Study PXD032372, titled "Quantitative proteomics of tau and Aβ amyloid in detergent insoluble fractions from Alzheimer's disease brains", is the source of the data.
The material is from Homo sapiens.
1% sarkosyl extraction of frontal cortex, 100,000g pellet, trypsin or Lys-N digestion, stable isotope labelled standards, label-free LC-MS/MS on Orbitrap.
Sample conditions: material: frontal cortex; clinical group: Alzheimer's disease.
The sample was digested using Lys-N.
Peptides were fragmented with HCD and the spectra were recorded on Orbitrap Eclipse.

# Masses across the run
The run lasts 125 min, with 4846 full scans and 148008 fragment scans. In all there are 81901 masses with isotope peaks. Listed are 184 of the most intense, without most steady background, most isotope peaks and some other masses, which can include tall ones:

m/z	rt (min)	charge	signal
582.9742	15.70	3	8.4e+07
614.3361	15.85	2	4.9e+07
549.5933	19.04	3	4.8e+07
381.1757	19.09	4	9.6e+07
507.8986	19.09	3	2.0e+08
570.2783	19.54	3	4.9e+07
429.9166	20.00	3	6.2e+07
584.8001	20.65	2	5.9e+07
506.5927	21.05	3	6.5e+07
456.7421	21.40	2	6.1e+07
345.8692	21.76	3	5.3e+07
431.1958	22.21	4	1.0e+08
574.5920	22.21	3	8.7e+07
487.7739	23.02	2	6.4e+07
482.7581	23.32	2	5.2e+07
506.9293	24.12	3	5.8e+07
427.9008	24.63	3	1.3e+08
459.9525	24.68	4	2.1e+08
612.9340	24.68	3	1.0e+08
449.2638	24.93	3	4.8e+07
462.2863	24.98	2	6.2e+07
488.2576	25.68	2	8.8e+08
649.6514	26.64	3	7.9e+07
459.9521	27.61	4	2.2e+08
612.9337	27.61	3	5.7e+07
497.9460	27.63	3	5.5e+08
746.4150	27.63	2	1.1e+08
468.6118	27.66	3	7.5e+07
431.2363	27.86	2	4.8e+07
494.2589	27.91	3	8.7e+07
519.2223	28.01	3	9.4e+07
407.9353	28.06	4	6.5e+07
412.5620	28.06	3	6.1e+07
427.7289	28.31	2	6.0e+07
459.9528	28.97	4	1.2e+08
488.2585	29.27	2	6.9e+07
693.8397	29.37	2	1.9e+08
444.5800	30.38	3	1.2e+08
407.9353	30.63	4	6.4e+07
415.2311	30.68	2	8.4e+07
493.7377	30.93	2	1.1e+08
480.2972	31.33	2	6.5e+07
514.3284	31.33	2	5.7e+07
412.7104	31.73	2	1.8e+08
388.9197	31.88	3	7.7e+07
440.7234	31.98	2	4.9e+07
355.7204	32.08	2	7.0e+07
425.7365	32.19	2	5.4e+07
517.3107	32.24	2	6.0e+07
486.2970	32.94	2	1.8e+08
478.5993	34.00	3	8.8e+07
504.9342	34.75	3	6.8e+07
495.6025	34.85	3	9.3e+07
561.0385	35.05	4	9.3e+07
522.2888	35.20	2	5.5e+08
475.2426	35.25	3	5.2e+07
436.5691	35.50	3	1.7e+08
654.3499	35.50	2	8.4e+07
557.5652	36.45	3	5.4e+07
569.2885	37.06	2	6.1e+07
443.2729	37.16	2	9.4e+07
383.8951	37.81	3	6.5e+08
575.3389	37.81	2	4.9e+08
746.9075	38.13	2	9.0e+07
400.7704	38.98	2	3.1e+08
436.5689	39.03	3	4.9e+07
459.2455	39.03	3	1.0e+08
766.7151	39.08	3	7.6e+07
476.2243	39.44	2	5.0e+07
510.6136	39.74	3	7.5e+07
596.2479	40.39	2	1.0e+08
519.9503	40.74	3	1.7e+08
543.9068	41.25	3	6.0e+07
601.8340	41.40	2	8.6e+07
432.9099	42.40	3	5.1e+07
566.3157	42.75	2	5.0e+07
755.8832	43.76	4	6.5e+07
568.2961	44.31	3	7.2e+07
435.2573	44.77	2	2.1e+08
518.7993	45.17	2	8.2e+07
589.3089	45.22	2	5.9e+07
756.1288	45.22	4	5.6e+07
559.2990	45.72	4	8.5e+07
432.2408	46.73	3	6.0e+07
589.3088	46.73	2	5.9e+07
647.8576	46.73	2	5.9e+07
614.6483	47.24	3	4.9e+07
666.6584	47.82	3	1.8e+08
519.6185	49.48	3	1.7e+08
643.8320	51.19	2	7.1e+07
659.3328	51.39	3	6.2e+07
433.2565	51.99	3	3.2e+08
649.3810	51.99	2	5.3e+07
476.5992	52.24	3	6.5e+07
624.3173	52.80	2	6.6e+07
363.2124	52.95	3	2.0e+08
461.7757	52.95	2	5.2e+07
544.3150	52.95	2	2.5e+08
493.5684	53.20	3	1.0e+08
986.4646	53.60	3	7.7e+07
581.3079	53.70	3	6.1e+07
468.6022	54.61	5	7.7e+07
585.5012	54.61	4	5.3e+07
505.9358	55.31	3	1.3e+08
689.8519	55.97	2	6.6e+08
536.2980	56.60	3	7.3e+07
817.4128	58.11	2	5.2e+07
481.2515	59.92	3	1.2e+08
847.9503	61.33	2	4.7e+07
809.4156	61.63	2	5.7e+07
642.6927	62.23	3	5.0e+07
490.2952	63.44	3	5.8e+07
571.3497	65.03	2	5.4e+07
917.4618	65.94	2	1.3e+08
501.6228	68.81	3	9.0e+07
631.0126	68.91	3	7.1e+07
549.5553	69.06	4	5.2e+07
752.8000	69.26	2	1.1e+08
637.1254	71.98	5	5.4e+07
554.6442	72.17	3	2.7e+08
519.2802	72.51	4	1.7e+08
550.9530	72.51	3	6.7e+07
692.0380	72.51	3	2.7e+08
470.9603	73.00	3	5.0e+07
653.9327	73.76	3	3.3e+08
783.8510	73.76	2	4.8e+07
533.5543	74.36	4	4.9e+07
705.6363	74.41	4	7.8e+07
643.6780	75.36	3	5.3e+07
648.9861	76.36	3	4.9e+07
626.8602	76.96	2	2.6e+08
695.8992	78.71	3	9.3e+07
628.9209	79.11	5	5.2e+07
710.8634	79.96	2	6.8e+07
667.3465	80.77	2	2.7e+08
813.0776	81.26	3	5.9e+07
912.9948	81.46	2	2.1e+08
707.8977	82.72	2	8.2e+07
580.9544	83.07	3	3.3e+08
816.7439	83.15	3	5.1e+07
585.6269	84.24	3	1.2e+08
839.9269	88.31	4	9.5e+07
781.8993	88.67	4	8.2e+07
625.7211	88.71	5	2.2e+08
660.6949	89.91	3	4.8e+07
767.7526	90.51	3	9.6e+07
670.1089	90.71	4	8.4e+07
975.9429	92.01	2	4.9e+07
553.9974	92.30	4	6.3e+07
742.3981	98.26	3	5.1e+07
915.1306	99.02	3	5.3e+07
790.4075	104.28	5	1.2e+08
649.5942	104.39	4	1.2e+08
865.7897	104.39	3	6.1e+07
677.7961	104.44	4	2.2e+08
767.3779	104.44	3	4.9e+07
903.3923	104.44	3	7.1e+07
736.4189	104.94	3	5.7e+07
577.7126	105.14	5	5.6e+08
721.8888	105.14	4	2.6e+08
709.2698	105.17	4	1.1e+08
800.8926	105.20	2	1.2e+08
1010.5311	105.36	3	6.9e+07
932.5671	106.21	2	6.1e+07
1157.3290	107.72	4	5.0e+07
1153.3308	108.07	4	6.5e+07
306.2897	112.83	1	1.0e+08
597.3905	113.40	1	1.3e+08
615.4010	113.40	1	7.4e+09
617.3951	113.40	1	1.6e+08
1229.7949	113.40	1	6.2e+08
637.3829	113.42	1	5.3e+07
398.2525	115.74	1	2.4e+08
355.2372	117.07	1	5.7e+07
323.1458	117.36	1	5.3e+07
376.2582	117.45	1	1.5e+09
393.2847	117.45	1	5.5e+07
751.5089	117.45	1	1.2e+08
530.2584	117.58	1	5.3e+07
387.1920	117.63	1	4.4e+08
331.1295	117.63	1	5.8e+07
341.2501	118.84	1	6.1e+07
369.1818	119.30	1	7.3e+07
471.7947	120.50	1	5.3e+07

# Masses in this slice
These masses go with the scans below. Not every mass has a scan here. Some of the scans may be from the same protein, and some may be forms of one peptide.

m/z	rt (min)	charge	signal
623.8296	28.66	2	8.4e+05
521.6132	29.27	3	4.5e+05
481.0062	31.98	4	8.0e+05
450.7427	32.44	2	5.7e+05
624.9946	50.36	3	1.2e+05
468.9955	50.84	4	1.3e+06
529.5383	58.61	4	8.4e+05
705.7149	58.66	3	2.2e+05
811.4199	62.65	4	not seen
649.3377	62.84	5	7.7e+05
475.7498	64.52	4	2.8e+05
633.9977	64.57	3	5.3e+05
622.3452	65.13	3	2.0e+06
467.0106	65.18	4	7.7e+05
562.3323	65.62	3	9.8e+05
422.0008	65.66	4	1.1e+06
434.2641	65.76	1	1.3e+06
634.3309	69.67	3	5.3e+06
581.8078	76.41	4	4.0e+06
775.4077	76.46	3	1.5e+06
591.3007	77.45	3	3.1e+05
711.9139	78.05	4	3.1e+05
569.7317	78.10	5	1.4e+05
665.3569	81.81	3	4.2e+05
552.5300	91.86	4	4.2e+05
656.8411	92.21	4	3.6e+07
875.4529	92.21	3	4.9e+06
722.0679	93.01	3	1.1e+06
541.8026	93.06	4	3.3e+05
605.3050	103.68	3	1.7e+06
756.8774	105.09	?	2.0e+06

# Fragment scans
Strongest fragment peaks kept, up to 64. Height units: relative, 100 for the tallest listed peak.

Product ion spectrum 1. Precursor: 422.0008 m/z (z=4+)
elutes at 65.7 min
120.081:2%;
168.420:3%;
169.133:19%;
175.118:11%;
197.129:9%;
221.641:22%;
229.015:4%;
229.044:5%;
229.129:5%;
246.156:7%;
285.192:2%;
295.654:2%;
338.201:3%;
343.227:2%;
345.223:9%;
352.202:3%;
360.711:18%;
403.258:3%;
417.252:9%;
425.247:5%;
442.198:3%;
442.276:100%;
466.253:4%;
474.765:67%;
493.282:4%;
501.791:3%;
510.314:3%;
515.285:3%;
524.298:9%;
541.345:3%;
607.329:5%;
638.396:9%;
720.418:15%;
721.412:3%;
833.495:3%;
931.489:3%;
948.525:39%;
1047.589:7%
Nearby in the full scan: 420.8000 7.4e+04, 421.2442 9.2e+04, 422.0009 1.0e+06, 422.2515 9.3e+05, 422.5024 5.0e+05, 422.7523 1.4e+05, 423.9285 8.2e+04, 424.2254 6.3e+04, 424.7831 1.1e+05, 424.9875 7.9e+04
Best match: KGHAVNLLDVPVPVAR
Estimated confidence: confident
Protein: Dynamin-1-like protein (DNM1L, O00429)
Assignments:
y4 442.276
b9++ 474.765
b9 948.525
y4++ 221.641
VP-CO internal 169.133
b7++ 360.711
b7 720.418
y1 175.118
y3 345.223
b8++ 417.252
y6 638.396
b10++ 524.298
VP internal 197.129
b10 1047.589
y2 246.156
b6 607.329
y4-NH3 425.247
y2-NH3 229.129
b5 493.282
b9-NH3++ 466.253
y5 541.345
b8 833.495
b9-NH3 931.489
b6-NH3++ 295.654

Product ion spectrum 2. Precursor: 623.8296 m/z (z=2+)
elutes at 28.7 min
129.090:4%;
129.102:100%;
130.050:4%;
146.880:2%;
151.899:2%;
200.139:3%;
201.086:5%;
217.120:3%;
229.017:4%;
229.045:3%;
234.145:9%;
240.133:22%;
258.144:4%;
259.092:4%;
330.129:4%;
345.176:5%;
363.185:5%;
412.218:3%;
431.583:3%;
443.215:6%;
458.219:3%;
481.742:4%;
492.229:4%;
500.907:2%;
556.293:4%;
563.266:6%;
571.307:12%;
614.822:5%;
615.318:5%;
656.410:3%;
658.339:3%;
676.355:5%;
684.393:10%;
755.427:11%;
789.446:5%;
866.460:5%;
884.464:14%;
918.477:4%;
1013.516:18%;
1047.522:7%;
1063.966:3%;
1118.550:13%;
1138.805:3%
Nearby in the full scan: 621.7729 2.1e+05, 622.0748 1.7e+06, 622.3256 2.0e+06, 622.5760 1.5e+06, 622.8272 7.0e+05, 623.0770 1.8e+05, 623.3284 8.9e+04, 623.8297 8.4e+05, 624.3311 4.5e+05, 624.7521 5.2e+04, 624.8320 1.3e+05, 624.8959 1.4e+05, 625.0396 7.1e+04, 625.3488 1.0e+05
Best match: KAEELLAEEKS
Estimated confidence: confident
Protein: Dynamin-1-like protein (DNM1L, O00429)
Assignments:
EK-H2O internal 240.133
b9 1013.516
b8 884.464
y10 1118.550
b5 571.307
b7 755.427
b6 684.393
y2 234.145
y9 1047.522
AEEL internal 443.215
y5 563.266
AE internal 201.086
prec-NH3++ 615.318
y7 789.446
b8-H2O 866.460
y3 363.185
y3-H2O 345.176
y6 676.355
prec-H2O++ 614.822
EK internal 258.144
EE internal 259.092
AEE internal 330.129
y8 918.477
y4 492.229
b4 458.219
y6-H2O 658.339
b2 200.139
y2-NH3 217.120

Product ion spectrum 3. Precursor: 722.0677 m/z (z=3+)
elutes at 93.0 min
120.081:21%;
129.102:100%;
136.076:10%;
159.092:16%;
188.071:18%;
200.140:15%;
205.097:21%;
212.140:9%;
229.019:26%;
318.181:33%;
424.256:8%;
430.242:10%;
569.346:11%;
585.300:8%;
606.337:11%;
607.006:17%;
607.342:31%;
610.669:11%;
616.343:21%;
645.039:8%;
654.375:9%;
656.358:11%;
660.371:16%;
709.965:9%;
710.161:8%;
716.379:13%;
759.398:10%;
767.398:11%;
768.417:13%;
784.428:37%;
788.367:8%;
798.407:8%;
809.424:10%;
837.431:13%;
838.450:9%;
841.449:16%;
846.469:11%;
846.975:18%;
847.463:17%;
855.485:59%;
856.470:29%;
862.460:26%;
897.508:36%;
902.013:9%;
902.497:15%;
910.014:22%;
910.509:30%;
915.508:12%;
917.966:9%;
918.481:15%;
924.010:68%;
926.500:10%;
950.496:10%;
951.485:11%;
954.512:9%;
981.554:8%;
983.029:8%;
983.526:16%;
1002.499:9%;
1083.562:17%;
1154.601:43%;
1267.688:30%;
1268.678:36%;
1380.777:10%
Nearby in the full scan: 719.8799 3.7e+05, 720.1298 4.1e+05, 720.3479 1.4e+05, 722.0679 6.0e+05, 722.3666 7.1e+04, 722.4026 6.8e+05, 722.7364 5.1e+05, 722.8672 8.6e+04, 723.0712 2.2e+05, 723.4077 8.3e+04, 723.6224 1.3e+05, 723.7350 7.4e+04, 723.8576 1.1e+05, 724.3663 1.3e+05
Best match: KALQGASQIIAEIRETHLW
Estimated confidence: confident
Protein: Dynamin-1-like protein (DNM1L, O00429)
Assignments:
b17++ 924.010
b16++ 855.485
y9 1154.601
b8 784.428
b9 897.508
y2 318.181
y10 1267.688
y15++ 862.460
y1 205.097
b16-NH3++ 846.975
y8 1083.562
imm W 159.092
y17++ 13C 983.526
b2 200.140
prec-NH3+++ 716.379
b17-NH3++ 915.508
b6 569.346
b16-H2O++ 846.469
b8-NH3 767.398
y11 1380.777
y16++ 926.500
y7 954.512
y16-NH3++ 917.966
b4-H2O++ 212.140
b4-NH3 424.256
y17++ 983.029

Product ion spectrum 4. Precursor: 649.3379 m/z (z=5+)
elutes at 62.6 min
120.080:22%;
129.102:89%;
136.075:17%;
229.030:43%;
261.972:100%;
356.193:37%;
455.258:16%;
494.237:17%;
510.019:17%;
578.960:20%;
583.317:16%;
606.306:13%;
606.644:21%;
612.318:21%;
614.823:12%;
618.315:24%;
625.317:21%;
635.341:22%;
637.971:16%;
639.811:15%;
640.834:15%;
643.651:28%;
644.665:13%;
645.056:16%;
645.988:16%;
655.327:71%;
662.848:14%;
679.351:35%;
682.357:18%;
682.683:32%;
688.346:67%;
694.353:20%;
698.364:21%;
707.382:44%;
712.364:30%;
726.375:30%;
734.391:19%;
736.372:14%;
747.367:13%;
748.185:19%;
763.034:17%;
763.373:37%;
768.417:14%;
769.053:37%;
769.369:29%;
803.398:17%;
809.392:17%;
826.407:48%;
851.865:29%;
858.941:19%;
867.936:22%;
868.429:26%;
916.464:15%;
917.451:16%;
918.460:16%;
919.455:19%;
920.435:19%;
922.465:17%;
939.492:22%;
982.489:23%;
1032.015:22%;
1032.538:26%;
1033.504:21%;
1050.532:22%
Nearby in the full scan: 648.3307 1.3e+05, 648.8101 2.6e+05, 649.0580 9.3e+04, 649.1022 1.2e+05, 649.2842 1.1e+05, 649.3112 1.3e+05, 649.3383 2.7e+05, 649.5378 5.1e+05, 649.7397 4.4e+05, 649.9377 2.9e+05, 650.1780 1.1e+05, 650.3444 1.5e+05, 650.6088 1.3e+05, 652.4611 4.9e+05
Best match: KRASSSGSASKSDKDLETQVIQLNEQVHSL
Estimated confidence: fairly confident
Protein: Microtubule-associated protein RP/EB family member 2 (MAPRE2, Q15555)
Assignments:
b19+++ 655.327
b20+++ 688.346
y7 826.407
y3 356.193
y6 712.364
b19++ 982.489
b20++ 1032.015
y9-NH3 1050.532
b17++ 867.936
y8 939.492
b13++ 625.317
y6-H2O 694.353
b17+++ 578.960
b10 919.455
EQVH internal 494.237
y8-NH3 922.465
b18++ 918.460
y4 455.258
y5 583.317

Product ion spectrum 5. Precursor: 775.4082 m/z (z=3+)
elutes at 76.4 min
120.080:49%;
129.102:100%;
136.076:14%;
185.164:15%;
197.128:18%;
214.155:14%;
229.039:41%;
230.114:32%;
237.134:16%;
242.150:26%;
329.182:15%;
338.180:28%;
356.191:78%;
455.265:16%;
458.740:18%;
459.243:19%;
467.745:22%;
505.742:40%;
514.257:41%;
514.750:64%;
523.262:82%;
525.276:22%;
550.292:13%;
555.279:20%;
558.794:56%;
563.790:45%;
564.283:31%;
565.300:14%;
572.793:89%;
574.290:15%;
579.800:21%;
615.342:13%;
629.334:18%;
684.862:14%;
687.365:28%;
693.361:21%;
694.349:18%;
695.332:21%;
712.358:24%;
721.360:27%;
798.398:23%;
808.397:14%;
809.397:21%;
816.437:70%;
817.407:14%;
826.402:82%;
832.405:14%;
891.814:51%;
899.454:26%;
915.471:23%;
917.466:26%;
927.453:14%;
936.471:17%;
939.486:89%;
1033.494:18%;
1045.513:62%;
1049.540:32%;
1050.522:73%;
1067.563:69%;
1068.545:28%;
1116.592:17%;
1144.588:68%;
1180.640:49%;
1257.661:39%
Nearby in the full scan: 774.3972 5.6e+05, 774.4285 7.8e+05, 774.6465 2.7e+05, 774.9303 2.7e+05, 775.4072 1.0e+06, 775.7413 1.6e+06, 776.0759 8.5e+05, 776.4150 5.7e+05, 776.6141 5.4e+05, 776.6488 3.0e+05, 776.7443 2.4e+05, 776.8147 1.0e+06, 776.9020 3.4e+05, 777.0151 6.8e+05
Compared with scan 4, this peptide measures about 918.45 Da lighter. Recurring here: scan 4's y3, y4, y6, y7 and y8. Moved by the same mass, divided by the ion's charge: that scan's b19++ to 523.262 (b9++ here), b20++ to 572.793 (b10++ here).
Best match: KSDKDLETQVIQLNEQVHSL
Estimated confidence: confident
Protein: Microtubule-associated protein RP/EB family member 2 (MAPRE2, Q15555)
Assignments:
y8 939.486
b10++ 572.793
b9++ 523.262
y7 826.402
y3 356.191
y9-NH3 1050.522
y9 1067.563
b10 1144.588
b9-NH3++ 514.750
b9 1045.513
y10 1180.640
b10-H2O++ 563.790
b9-H2O++ 514.257
b11 1257.661
TQ internal 230.114
y9-H2O 1049.540
b10-NH3++ 564.283
b6 687.365
y3-H2O 338.180
b8-H2O 899.454
IQ internal 242.150
b8 917.466
y6 712.358
b7-H2O 798.398
y9-H2O++ 525.276
b12++ 693.361
y6-NH3 695.332
b11++ 629.334
y6-H2O 694.349
a10 1116.592
y4 455.265
VH internal 237.134
TQV internal 329.182
b5 574.290
IQ-CO internal 214.155
y7-H2O 808.397
y5-H2O 565.300
b12-NH3++ 684.862

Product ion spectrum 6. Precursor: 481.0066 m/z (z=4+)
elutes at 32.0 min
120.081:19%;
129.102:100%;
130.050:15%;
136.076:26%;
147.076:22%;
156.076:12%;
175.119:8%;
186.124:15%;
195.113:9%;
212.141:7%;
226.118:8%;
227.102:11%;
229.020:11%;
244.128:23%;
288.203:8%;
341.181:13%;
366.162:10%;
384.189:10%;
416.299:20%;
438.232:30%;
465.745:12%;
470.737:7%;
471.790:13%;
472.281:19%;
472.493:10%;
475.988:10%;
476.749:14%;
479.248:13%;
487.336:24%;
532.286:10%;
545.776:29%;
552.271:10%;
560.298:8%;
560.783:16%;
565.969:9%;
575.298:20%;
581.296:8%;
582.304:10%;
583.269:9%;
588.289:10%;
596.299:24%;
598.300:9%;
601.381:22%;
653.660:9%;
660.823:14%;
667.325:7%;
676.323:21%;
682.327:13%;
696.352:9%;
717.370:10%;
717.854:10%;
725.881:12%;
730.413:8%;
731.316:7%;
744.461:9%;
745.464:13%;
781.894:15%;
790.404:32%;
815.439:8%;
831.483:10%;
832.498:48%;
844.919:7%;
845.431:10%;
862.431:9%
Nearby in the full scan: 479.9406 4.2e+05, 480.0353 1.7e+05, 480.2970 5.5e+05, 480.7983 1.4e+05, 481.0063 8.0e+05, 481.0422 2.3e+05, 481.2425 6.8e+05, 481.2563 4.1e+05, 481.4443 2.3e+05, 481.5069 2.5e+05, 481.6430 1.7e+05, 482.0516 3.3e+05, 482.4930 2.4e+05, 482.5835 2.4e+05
Best match: KNVEC[+57.0215]ARVYAENAIRK
Estimated confidence: confident
Protein: Charged multivesicular body protein 1a (CHMP1A, Q9HD42)
Assignments:
y1-H2O 129.102
y13++ 790.404
imm Y 136.076
y4 487.336
b10++ 596.299
y5 601.381
y3 416.299
b9++ 560.783
y13-NH3++ 781.894
prec-NH3++++ 476.749
b11++ 660.823
b8++ 479.248
y12++ 725.881
y12-NH3++ 717.370
b9-NH3++ 552.271
b12++ 717.854
y15+++ 598.300
y14+++ 560.298
y6 730.413
b2-NH3 226.118
b8-NH3++ 470.737

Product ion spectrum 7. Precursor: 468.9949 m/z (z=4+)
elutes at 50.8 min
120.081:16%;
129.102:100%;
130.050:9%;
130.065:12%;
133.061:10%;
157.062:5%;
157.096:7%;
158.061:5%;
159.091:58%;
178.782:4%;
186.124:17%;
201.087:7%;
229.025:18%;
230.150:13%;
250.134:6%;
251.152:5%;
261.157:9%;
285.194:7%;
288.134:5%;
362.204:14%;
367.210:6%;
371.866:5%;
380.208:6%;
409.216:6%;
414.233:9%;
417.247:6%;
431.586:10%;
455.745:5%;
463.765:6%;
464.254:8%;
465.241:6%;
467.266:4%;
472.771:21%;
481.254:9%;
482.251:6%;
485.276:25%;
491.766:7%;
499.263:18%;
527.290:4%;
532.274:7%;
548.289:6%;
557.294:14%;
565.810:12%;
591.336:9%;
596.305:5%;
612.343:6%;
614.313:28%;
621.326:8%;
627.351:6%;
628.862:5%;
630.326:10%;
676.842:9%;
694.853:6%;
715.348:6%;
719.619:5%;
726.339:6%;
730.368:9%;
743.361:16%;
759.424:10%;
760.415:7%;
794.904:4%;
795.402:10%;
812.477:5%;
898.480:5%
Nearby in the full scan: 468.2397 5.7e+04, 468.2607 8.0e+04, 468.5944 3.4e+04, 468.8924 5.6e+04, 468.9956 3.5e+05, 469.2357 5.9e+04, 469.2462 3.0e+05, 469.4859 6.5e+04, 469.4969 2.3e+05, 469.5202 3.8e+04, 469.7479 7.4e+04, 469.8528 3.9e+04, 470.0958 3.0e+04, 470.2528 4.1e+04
Best match: KGVEAEEWGKFLHTKN
Estimated confidence: confident
Protein: a variant or close relative of Dynamin-1-like protein (DNM1L, O00429)
Assignments:
GV-CO internal 129.102
imm W 159.091
b6 614.313
b5 485.276
y8++ 472.771
y4 499.263
b2 186.124
b7 743.361
imm F 120.081
y3 362.204
y9-NH3++ 557.294
TK internal 230.150
y9++ 565.810
y1 133.061
y10++ 630.326
y6 759.424
b4 414.233
y4-H2O 481.254
y12++ 730.368
y2 261.157
y8-NH3++ 464.254
y10-H2O++ 621.326
b3 285.194
EA internal 201.087
GV internal 157.096
y11++ 694.853
HTK internal 367.210
y4++ 250.134
y6++ 380.208
y5 612.343
b7-NH3 726.339
y8-H2O++ 463.765
b6-H2O 596.305
LH internal 251.152
y13++ 794.904
b5-H2O 467.266

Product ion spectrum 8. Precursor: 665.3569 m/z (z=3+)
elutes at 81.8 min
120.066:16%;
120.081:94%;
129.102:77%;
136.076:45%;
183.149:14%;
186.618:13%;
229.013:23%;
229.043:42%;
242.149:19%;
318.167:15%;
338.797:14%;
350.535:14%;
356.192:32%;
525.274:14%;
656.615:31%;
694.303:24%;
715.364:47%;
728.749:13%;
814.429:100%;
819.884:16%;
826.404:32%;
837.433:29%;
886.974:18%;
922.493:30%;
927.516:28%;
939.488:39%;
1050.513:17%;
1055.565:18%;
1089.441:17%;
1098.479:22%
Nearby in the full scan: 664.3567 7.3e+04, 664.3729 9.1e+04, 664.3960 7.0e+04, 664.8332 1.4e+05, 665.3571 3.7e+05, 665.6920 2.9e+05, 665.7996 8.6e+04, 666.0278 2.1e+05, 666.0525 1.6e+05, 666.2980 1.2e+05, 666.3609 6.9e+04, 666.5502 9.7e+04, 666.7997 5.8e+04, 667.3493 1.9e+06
Compared with scan 5, this peptide measures about 330.15 Da lighter. Recurring here: scan 5's y3, y7 and y8. Shifted by that mass: scan 5's b9 to 715.364 (b6 here), b10 to 814.429 (b7 here), b11 to 927.516 (b8 here).
Best match: KDLETQVIQLNEQVHSL
Estimated confidence: fairly confident
Protein: Microtubule-associated protein RP/EB family member 2 (MAPRE2, Q15555)
Assignments:
b7 814.429
b6 715.364
y8 939.488
y3 356.192
y7 826.404
b8 927.516
b9 1055.565
y9-NH3 1050.513
y9-H2O++ 525.274

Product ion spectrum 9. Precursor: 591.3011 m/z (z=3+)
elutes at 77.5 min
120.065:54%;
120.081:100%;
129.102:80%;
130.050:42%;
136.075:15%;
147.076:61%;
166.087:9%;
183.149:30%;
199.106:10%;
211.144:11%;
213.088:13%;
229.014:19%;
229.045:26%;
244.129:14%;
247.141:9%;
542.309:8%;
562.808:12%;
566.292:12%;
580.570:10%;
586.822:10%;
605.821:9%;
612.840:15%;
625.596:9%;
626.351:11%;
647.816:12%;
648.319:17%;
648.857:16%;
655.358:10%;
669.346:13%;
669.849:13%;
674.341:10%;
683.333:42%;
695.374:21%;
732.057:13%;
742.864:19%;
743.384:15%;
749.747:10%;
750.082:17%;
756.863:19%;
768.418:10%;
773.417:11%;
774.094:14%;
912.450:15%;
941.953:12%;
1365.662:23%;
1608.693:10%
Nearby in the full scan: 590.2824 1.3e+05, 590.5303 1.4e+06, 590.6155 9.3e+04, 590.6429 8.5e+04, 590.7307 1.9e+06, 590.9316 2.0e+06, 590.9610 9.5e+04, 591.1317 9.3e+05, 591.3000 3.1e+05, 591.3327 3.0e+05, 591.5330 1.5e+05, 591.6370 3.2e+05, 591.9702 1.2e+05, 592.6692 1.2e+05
Best match: KSVTDSIRDEYAFLQ
Estimated confidence: fairly confident
Protein: Dynamin-1-like protein (DNM1L, O00429)
Assignments:
imm F 120.081
y1 147.076
y1-NH3 130.050
b12++ 683.333
b12 1365.662
b13++ 756.863
b11++ 13C 648.319
imm Y 136.075
b11++ 647.816
b2-NH3 199.106

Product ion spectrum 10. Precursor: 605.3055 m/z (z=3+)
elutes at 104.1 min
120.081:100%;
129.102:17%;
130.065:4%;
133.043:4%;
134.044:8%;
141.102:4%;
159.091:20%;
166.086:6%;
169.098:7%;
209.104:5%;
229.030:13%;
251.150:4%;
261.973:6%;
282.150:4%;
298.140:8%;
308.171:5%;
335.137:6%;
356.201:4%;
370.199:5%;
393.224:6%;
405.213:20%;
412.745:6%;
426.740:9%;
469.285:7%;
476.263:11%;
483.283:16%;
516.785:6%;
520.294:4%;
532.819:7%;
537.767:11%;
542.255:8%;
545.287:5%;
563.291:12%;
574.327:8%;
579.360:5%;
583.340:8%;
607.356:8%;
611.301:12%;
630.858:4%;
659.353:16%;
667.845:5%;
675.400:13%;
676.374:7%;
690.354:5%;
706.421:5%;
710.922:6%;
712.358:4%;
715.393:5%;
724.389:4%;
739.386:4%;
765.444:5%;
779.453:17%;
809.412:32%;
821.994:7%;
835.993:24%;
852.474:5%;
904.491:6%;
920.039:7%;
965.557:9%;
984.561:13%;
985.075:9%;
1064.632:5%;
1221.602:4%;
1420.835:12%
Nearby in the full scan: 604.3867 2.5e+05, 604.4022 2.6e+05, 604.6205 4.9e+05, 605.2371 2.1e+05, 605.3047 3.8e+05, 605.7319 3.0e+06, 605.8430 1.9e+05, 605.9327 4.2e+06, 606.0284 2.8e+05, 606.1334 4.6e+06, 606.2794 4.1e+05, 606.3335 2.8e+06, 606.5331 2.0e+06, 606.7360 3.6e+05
Best match: KGRFQDNLDFIQWF
Estimated confidence: fairly confident
Protein: Microtubule-associated protein RP/EB family member 2 (MAPRE2, Q15555)
Assignments:
imm F 120.081
imm W 159.091
b10++ 611.301
b9++ 537.767
b2-NH3 169.098
y1 166.086
b11++ 667.845
b10 1221.602
Further peaks fit a co-eluting peptide: KLLSHC[+57.0215]LLVTLAAHLPAEFTPAVHASLD, 5+, precursor 605.73. Ions: y1 134.044, y5 542.255, b5 579.360, y7 712.358, b6 739.386, y8 809.412, b7 852.474, b8 965.557, b9 1064.632, b13 1420.835

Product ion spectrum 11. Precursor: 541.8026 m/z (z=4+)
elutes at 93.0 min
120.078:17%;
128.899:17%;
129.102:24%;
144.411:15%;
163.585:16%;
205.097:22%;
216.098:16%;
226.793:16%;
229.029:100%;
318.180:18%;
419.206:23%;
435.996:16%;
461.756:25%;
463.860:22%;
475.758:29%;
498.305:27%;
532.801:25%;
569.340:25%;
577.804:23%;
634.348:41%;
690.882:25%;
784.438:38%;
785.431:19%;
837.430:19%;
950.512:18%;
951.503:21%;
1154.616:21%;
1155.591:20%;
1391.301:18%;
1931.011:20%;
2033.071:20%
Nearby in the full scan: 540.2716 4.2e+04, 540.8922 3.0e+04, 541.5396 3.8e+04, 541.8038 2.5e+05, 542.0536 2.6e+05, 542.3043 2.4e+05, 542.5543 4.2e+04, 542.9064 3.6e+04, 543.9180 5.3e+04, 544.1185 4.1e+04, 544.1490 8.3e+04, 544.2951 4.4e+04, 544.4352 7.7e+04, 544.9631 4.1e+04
Same neutral mass as scan 3, in a different charge state and at about the same time. Shared peaks include scan 3's b6, b8, y1, y2 and y9.
Best match: KALQGASQIIAEIRETHLW
Estimated confidence: fairly confident
Protein: Dynamin-1-like protein (DNM1L, O00429)
Assignments:
y10++ 634.348
b8 784.438
b5 498.305
b11-NH3++ 532.801
b6 569.340
y11++ 690.882
y9++ 577.804
y1 205.097
y9 1154.616
y2 318.180
GAS internal 216.098

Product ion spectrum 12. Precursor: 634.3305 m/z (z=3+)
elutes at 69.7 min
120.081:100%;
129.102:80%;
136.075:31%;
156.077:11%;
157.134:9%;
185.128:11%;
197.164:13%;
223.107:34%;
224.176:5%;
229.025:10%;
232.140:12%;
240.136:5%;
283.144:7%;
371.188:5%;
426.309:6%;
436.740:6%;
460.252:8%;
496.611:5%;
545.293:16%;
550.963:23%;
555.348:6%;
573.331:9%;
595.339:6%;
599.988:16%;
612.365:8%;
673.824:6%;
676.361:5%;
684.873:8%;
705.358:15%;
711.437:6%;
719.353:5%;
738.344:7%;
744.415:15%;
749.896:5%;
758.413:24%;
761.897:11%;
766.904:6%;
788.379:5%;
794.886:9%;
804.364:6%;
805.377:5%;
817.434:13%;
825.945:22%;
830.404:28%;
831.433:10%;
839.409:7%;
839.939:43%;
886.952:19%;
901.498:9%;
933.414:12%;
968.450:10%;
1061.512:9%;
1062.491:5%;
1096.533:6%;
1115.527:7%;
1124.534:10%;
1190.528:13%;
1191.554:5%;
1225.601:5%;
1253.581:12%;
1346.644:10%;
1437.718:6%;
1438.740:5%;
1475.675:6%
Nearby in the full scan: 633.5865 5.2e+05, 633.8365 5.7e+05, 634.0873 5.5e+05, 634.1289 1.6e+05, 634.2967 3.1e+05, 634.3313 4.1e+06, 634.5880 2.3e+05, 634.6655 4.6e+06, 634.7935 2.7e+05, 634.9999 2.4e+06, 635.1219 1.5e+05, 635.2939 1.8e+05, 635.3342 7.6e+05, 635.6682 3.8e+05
Best match: KLALEGVEKERDFYFG
Estimated confidence: confident
Protein: Microtubule-associated protein RP/EB family member 2 (MAPRE2, Q15555)
Assignments:
imm F 120.081
b14++ 839.939
y2 223.107
imm Y 136.075
y14++ 830.404
b13++ 758.413
y15++ 886.952
y9 1190.528
y7 933.414
LA internal 185.128
y11 1346.644
b14-NH3++ 831.433
y13++ 794.886
y8 1061.512
LA-CO internal 157.134
b12++ 684.873
b6 612.365
y12++ 738.344
b5 555.348
y11++ 673.824
b4 426.309
y6 804.364
b6-NH3 595.339
y12 1475.675
b7 711.437
b13-NH3++ 749.896
b12-NH3++ 676.361
b2-H2O 224.176

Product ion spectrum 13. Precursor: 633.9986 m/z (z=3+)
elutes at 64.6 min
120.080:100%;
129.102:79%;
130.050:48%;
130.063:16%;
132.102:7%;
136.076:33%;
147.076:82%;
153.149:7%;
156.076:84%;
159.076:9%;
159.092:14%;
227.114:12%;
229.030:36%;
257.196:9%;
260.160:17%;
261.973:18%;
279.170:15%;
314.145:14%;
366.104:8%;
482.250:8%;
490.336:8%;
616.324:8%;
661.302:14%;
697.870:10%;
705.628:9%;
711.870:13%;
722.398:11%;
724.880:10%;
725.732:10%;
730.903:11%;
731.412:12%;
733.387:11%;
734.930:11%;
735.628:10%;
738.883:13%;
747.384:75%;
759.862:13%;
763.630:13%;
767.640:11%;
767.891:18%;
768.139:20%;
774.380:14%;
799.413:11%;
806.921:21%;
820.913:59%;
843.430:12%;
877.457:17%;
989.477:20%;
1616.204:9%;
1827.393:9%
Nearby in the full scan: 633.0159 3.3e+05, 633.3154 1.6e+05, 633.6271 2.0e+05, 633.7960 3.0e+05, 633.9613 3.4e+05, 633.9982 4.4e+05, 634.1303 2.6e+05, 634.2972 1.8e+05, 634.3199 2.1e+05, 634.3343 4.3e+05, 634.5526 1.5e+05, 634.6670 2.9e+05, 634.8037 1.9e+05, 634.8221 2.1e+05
Against scan 9, this peptide measures about 128.09 Da heavier. The peaks in common include that scan's y1. Shifted by that mass, divided by the ion's charge: that scan's b12++ to 747.384 (b13++ here), b13++ to 820.913 (b14++ here).
Best match: KKSVTDSIRDEYAFLQ
Estimated confidence: fairly confident
Protein: Dynamin-1-like protein (DNM1L, O00429)
Assignments:
imm F 120.080
y1 147.076
b2++ 129.102
b13++ 747.384
b14++ 820.913
y1-NH3 130.050
imm Y 136.076
b15++ 877.457
y2 260.160
b2 257.196

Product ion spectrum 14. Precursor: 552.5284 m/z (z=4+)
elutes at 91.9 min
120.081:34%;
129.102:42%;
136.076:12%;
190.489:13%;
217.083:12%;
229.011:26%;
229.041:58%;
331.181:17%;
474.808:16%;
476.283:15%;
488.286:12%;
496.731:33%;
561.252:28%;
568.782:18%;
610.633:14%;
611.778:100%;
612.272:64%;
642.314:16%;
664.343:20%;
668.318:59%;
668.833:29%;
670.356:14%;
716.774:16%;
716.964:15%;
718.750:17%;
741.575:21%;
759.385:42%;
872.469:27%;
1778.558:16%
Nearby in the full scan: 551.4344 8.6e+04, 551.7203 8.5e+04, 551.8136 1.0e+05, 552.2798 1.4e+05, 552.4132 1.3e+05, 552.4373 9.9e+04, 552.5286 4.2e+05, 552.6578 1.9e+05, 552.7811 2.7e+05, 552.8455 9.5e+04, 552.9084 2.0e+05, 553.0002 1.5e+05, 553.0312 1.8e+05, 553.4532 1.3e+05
Best match: KSSLLDDLLTESEDMAQRR
Estimated confidence: fairly confident
Protein: Dynamin-1-like protein (DNM1L, O00429)
Assignments:
y10++ 611.778
y11++ 668.318
b7 759.385
y8++ 496.731
y9++ 561.252
b8 872.469
y5++ 331.181

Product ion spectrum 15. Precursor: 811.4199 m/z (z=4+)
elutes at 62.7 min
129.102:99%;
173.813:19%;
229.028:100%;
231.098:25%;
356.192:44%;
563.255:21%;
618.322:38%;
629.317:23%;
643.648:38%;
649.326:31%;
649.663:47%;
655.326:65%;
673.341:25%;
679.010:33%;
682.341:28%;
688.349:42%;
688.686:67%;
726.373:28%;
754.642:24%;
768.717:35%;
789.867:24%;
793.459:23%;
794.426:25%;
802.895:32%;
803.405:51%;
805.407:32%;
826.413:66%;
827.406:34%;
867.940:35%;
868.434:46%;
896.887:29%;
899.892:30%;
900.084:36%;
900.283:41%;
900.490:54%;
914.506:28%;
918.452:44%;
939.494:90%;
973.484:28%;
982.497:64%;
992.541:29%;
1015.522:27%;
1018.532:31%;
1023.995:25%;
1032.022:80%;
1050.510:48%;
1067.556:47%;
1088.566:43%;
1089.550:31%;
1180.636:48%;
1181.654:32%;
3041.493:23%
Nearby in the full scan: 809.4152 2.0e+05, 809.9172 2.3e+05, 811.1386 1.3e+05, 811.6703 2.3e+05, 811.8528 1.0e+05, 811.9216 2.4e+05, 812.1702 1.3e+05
The same neutral mass as scan 4, at another charge and at about the same time. Shared peaks include that scan's b18++, b19++, b19+++, b20++, b20+++, y3, y7 and y8.
Best match: KRASSSGSASKSDKDLETQVIQLNEQVHSL
Estimated confidence: fairly confident
Protein: Microtubule-associated protein RP/EB family member 2 (MAPRE2, Q15555)
Assignments:
y8 939.494
b20++ 1032.022
b20+++ 13C 688.686
y7 826.413
b19+++ 655.326
b19++ 982.497
b16++ 803.405
y10 1180.636
y9-NH3 1050.510
y9 1067.556
b18++ 918.452
y3 356.192
b21++ 1088.566
b20+++ 688.349
b17++ 867.940
b22+++ 768.717
y19-H2O++ 1089.550
b19-H2O++ 973.484
ET internal 231.098

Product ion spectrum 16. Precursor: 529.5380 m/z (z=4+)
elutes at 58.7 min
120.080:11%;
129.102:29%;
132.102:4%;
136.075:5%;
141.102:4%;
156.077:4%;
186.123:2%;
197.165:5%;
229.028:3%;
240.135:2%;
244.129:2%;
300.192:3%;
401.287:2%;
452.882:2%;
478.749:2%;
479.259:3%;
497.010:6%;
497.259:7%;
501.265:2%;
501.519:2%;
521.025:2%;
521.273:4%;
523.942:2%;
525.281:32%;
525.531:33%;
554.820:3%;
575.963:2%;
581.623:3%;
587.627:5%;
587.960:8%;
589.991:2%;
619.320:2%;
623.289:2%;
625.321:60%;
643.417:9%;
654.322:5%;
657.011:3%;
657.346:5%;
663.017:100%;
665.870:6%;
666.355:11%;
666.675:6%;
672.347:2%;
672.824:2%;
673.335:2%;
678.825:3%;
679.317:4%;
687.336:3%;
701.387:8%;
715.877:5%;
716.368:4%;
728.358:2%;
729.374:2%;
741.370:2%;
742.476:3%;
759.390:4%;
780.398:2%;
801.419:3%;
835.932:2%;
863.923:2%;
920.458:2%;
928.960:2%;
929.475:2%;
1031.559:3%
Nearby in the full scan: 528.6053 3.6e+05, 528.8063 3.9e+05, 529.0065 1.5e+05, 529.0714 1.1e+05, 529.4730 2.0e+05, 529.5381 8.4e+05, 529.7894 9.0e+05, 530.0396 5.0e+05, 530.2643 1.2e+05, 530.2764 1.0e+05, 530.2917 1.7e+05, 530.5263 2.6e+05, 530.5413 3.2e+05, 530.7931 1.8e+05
Best match: KLSAREQRDC[+57.0215]EVIERLI
Estimated confidence: confident
Protein: Dynamin-1-like protein (DNM1L, O00429)
Assignments:
y16+++ 663.017
y15+++ 625.321
prec-NH3++++ 13C 525.531
prec-NH3++++ 525.281
y5 643.417
y11++ 715.877
y1 132.102
y6 742.476
y8 1031.559
b11++ 687.336
b11-NH3++ 678.825
y3 401.287
b5+++ 186.123
b12-NH3++ 728.358
y15-NH3++ 928.960
y12++ 780.398

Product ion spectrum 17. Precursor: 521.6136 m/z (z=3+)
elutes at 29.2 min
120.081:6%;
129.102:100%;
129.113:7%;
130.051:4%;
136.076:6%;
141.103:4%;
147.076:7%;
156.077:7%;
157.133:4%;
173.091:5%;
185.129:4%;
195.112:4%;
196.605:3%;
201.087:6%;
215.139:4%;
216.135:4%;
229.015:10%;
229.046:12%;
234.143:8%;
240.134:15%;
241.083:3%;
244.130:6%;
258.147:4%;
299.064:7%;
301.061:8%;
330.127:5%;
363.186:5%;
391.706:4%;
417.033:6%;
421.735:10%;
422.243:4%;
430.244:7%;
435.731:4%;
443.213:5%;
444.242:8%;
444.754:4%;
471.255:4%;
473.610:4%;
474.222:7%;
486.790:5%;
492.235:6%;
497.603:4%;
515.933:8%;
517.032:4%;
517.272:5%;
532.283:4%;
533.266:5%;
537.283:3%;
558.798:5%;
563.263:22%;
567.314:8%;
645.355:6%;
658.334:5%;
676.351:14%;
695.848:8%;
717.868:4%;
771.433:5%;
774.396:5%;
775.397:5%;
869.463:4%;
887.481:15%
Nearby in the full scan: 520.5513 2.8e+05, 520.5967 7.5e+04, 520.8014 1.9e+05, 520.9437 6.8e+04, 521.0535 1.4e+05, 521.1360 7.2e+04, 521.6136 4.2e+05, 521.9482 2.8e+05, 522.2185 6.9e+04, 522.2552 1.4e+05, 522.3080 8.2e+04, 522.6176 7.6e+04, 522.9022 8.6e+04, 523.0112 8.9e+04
Compared with scan 2, the neutral mass is about 316.17 Da heavier. Shared peaks include that scan's y2, y3, y4, y5 and y6. Shifted by that mass: scan 2's b4 to 774.396 (b7 here), b5 to 887.481 (b8 here).
Best match: KTSKAEELLAEEKS
Estimated confidence: confident
Protein: Dynamin-1-like protein (DNM1L, O00429)
Assignments:
y5 563.263
b8 887.481
y6 676.351
b8++ 444.242
prec-NH3+++ 515.933
y2 234.143
y4-H2O 474.222
b6 645.355
y4 492.235
AEEL internal 443.213
AEE internal 330.127
y7-H2O 771.433
y3 363.186
b7 774.396
y6-H2O 658.334
y3-H2O++ 173.091
b8-H2O 869.463
b8-NH3++ 435.731
y13++ 717.868
y2-H2O 216.135

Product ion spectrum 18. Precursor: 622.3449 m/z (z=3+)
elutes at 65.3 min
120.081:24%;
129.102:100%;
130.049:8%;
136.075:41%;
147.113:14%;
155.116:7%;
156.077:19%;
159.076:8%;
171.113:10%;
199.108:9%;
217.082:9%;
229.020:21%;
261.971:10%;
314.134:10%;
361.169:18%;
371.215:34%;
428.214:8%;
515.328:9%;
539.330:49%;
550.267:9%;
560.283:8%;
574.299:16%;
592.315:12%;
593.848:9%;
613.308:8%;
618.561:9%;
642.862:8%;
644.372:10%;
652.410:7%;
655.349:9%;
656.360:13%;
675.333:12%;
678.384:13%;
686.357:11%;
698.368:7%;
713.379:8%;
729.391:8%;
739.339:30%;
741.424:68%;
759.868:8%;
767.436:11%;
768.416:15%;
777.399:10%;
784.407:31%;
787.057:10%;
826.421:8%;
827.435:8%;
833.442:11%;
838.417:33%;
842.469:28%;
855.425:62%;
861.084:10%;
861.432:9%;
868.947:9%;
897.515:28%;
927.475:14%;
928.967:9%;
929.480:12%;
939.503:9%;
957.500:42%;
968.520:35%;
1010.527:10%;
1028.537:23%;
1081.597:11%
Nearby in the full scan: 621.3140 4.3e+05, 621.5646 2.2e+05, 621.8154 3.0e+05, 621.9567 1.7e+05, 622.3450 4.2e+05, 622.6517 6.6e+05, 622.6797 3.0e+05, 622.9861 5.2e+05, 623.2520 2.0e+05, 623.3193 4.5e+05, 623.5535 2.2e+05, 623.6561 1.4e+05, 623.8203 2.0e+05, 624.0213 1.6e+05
Against scan 3, the neutral mass is about 299.17 Da lighter. Recurring here: that scan's b9. Moved by the same mass: that scan's y7 to 655.349 (y5 here), y8 to 784.407 (y6 here), y9 to 855.425 (y7 here), y10 to 968.520 (y8 here), y11 to 1081.597 (y9 here).
Best match: KALQGASQIIAEIRETH
Estimated confidence: confident
Protein: Dynamin-1-like protein (DNM1L, O00429)
Assignments:
y7 855.425
y8 968.520
y7-NH3 838.417
y6 784.407
b9 897.515
y1 156.077
b7 656.360
y9 1081.597
y15++ 833.442
y5 655.349
y7++ 428.214

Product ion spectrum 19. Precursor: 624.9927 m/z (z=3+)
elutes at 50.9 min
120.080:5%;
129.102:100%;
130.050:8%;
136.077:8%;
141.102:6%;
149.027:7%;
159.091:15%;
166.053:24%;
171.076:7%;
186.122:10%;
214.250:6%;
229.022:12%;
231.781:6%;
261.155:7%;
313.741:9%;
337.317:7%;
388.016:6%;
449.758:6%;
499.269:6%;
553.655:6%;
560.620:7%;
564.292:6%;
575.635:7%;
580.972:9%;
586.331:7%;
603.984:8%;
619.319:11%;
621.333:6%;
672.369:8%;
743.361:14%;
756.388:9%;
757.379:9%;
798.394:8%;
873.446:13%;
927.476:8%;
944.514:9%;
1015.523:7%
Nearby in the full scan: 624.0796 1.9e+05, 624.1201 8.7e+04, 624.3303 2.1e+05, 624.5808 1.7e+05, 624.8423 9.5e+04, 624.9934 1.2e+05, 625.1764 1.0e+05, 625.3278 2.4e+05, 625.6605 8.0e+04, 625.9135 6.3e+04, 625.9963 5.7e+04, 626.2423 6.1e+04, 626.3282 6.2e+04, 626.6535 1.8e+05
The same neutral mass as scan 7, in a different charge state and at about the same time. The peaks in common include scan 7's b2, b7, y2 and y4.
Best match: KGVEAEEWGKFLHTKN
Estimated confidence: fairly confident
Protein: a variant or close relative of Dynamin-1-like protein (DNM1L, O00429)
Assignments:
imm W 159.091
b7 743.361
prec-NH3+++ 619.319
b2 186.122
y8 944.514
b13++ 756.388
b14-NH3++ 798.394
y2 261.155
y10-H2O++ 621.333
y4 499.269
imm F 120.080

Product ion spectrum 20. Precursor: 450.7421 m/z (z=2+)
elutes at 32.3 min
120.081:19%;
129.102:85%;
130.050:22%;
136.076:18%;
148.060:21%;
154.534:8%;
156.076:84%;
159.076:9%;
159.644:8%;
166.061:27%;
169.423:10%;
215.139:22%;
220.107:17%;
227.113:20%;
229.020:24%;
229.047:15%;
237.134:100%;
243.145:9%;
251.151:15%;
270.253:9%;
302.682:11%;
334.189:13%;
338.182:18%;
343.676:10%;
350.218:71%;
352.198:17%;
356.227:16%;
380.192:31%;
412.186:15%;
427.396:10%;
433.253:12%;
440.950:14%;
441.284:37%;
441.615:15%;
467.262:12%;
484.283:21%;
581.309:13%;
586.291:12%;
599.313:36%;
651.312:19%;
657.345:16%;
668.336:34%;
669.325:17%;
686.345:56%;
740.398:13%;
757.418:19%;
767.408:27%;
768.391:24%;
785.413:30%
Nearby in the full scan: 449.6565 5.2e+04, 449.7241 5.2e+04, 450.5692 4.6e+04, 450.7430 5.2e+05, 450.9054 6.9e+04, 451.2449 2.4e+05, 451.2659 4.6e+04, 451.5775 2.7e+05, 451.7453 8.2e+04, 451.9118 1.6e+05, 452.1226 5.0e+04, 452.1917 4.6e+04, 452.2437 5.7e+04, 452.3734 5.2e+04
Best match: KNIQDSVP
Estimated confidence: confident
Protein: Dynamin-1-like protein (DNM1L, O00429)
Assignments:
b6 686.345
b5 599.313
b6-H2O 668.336
b7 785.413
b7-H2O 767.408
b7-NH3 768.391
y2 215.139
b4 484.283
a7 757.418
b3 356.227
b4-NH3 467.262
b6++ 343.676
b2 243.145

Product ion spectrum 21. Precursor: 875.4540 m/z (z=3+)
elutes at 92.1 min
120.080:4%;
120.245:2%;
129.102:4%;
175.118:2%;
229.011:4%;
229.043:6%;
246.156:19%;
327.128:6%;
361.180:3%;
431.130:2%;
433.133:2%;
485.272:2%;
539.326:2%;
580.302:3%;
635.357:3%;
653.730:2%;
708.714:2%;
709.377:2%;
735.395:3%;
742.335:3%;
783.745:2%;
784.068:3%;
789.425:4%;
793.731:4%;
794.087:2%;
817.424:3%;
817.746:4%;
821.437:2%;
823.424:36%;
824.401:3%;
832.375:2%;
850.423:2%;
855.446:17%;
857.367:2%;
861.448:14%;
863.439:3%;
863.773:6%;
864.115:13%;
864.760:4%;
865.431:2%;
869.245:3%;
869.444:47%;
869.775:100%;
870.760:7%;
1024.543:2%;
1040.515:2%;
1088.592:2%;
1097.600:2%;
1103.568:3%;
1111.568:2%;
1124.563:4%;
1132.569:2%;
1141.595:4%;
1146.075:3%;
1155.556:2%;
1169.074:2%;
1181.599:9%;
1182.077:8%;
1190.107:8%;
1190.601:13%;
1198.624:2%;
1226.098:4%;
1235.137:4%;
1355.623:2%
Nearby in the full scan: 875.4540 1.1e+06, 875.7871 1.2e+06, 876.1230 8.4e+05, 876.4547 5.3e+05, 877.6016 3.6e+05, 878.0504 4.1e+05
Best match: [+42.0106]-SELEQLRQEAEQLRNQIRDAR
Estimated confidence: fairly confident
Protein: Guanine nucleotide-binding protein G(I)/G(S)/G(T) subunit beta-2 (GNB2, P62879)
Assignments:
prec-NH3+++ 869.775
prec-H2O+++ 869.444
y2 246.156
y7-NH3 855.446
b19++ 13C 1190.601
b19-NH3++ 1181.599
b19++ 1190.107
y19+++ 789.425
y10++ 635.357
b12++ 742.335
y12++ 735.395
y3 361.180
y1 175.118
b18++ 1132.569
b9 1155.556
b11 1355.623

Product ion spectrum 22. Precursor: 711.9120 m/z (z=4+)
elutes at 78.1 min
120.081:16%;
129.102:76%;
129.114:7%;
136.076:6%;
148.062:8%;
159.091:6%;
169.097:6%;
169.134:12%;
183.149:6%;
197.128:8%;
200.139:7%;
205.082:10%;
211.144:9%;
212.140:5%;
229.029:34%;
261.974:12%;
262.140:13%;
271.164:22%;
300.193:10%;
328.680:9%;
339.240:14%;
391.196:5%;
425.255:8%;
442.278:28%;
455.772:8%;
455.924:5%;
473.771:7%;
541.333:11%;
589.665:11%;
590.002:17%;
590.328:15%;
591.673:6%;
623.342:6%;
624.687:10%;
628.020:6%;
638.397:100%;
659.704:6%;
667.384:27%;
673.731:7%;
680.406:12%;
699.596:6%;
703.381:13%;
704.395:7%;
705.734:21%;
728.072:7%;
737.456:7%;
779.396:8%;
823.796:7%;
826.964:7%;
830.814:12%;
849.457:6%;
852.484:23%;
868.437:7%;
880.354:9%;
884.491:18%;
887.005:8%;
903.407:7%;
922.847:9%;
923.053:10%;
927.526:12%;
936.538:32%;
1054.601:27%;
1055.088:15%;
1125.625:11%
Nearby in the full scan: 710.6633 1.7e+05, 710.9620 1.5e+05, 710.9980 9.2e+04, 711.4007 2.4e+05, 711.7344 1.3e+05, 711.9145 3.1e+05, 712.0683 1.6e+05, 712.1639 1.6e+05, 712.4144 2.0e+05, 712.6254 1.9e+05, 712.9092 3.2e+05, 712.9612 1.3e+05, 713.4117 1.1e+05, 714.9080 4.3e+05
Compared with scan 1, the neutral mass is about 1159.64 Da heavier. The peaks in common include that scan's y4 and y6. Moved by the same mass, divided by the ion's charge: scan 1's b9++ to 1054.601 (b20++ here).
Best match: KPIPIMPASPQKGHAVNLLDVPVPVAR
Estimated confidence: fairly confident
Protein: Dynamin-1-like protein (DNM1L, O00429)
Assignments:
y6 638.397
y4 442.278
b20++ 1054.601
y8 852.484
b17+++ 13C 590.002
b3 339.240
b20+++ 703.381
b6 680.406
b17+++ 589.665
y4-NH3 425.255
y7 737.456
imm R 129.114
b16++ 826.964

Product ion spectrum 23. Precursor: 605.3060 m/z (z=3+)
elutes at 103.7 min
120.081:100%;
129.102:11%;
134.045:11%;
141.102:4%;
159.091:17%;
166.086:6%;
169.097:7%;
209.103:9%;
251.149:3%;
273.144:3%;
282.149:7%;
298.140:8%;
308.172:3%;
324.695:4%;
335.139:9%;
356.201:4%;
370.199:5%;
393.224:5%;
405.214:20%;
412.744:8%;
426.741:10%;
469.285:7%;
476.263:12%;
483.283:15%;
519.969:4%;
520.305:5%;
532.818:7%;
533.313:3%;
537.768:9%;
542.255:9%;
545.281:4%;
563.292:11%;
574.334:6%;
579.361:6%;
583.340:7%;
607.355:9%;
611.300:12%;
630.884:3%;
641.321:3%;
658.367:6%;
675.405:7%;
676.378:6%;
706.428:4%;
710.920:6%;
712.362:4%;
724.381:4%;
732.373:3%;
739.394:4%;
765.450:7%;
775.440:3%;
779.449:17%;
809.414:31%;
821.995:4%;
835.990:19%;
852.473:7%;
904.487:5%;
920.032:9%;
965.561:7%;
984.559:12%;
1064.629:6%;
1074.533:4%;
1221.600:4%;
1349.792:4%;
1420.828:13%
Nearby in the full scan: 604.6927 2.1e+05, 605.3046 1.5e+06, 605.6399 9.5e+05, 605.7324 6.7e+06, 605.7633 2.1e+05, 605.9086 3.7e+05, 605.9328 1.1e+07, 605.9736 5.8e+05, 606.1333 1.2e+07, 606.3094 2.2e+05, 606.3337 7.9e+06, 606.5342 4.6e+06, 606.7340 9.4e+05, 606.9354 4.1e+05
Same precursor as scan 10 and at about the same time. Recurring here: scan 10's b9++, b10, b10++ and y1.
Best match: KGRFQDNLDFIQWF
Estimated confidence: fairly confident
Protein: Microtubule-associated protein RP/EB family member 2 (MAPRE2, Q15555)
Assignments:
imm F 120.081
imm W 159.091
b10++ 611.300
b9++ 537.768
b2-NH3 169.097
y1 166.086
b9 1074.533
b10 1221.600
b6 732.373
Further peaks fit a co-eluting peptide: KLLSHC[+57.0215]LLVTLAAHLPAEFTPAVHASLD, 5+, precursor 605.73. Ions: y1 134.045, y5 542.255, b5 579.361, y6 641.321, y7 712.362, b6 739.394, y8 809.414, b7 852.473, b8 965.561, b9 1064.629, b12 1349.792, b13 1420.828

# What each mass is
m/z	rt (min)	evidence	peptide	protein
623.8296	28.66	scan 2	KAEELLAEEKS	DNM1L
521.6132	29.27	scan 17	KTSKAEELLAEEKS	DNM1L
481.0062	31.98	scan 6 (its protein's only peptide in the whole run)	KNVEC[+57.0215]ARVYAENAIRK	CHMP1A (rests on one peptide)
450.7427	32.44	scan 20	KNIQDSVP	DNM1L
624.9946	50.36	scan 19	KGVEAEEWGKFLHTKN	a variant or close relative of DNM1L
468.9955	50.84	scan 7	KGVEAEEWGKFLHTKN	a variant or close relative of DNM1L
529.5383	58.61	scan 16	KLSAREQRDC[+57.0215]EVIERLI	DNM1L
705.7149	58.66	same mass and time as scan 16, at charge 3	KLSAREQRDC[+57.0215]EVIERLI	DNM1L
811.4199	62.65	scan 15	KRASSSGSASKSDKDLETQVIQLNEQVHSL	MAPRE2
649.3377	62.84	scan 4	KRASSSGSASKSDKDLETQVIQLNEQVHSL	MAPRE2
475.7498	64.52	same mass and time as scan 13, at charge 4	KKSVTDSIRDEYAFLQ	DNM1L
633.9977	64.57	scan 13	KKSVTDSIRDEYAFLQ	DNM1L
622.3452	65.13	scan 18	KALQGASQIIAEIRETH	DNM1L
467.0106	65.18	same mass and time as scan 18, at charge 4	KALQGASQIIAEIRETH	DNM1L
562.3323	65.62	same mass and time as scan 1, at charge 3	KGHAVNLLDVPVPVAR	DNM1L
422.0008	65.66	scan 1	KGHAVNLLDVPVPVAR	DNM1L
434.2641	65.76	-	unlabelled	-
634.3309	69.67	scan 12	KLALEGVEKERDFYFG	MAPRE2
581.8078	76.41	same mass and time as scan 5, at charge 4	KSDKDLETQVIQLNEQVHSL	MAPRE2
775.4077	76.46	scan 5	KSDKDLETQVIQLNEQVHSL	MAPRE2
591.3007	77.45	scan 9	KSVTDSIRDEYAFLQ	DNM1L
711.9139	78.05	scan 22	KPIPIMPASPQKGHAVNLLDVPVPVAR	DNM1L
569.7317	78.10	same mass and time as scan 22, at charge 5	KPIPIMPASPQKGHAVNLLDVPVPVAR	DNM1L
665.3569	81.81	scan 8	KDLETQVIQLNEQVHSL	MAPRE2
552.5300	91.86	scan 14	KSSLLDDLLTESEDMAQRR	DNM1L
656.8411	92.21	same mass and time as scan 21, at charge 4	[+42.0106]-SELEQLRQEAEQLRNQIRDAR	GNB2
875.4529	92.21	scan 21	[+42.0106]-SELEQLRQEAEQLRNQIRDAR	GNB2
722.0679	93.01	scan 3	KALQGASQIIAEIRETHLW	DNM1L
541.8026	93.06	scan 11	KALQGASQIIAEIRETHLW	DNM1L
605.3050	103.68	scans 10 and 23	KGRFQDNLDFIQWF	MAPRE2
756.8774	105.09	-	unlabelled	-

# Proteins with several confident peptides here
- Scans 1, 2, 3, 7, 9, 11, 13, 14, 16, 17, 18, 19, 20 and 22: 12 peptides of Dynamin-1-like protein (DNM1L, O00429) or of its close relatives.
- Scans 4, 5, 8, 10, 12, 15 and 23: 5 peptides of Microtubule-associated protein RP/EB family member 2 (MAPRE2, Q15555). These scans cover residues 141-154 and 225-270 of its 327 residues.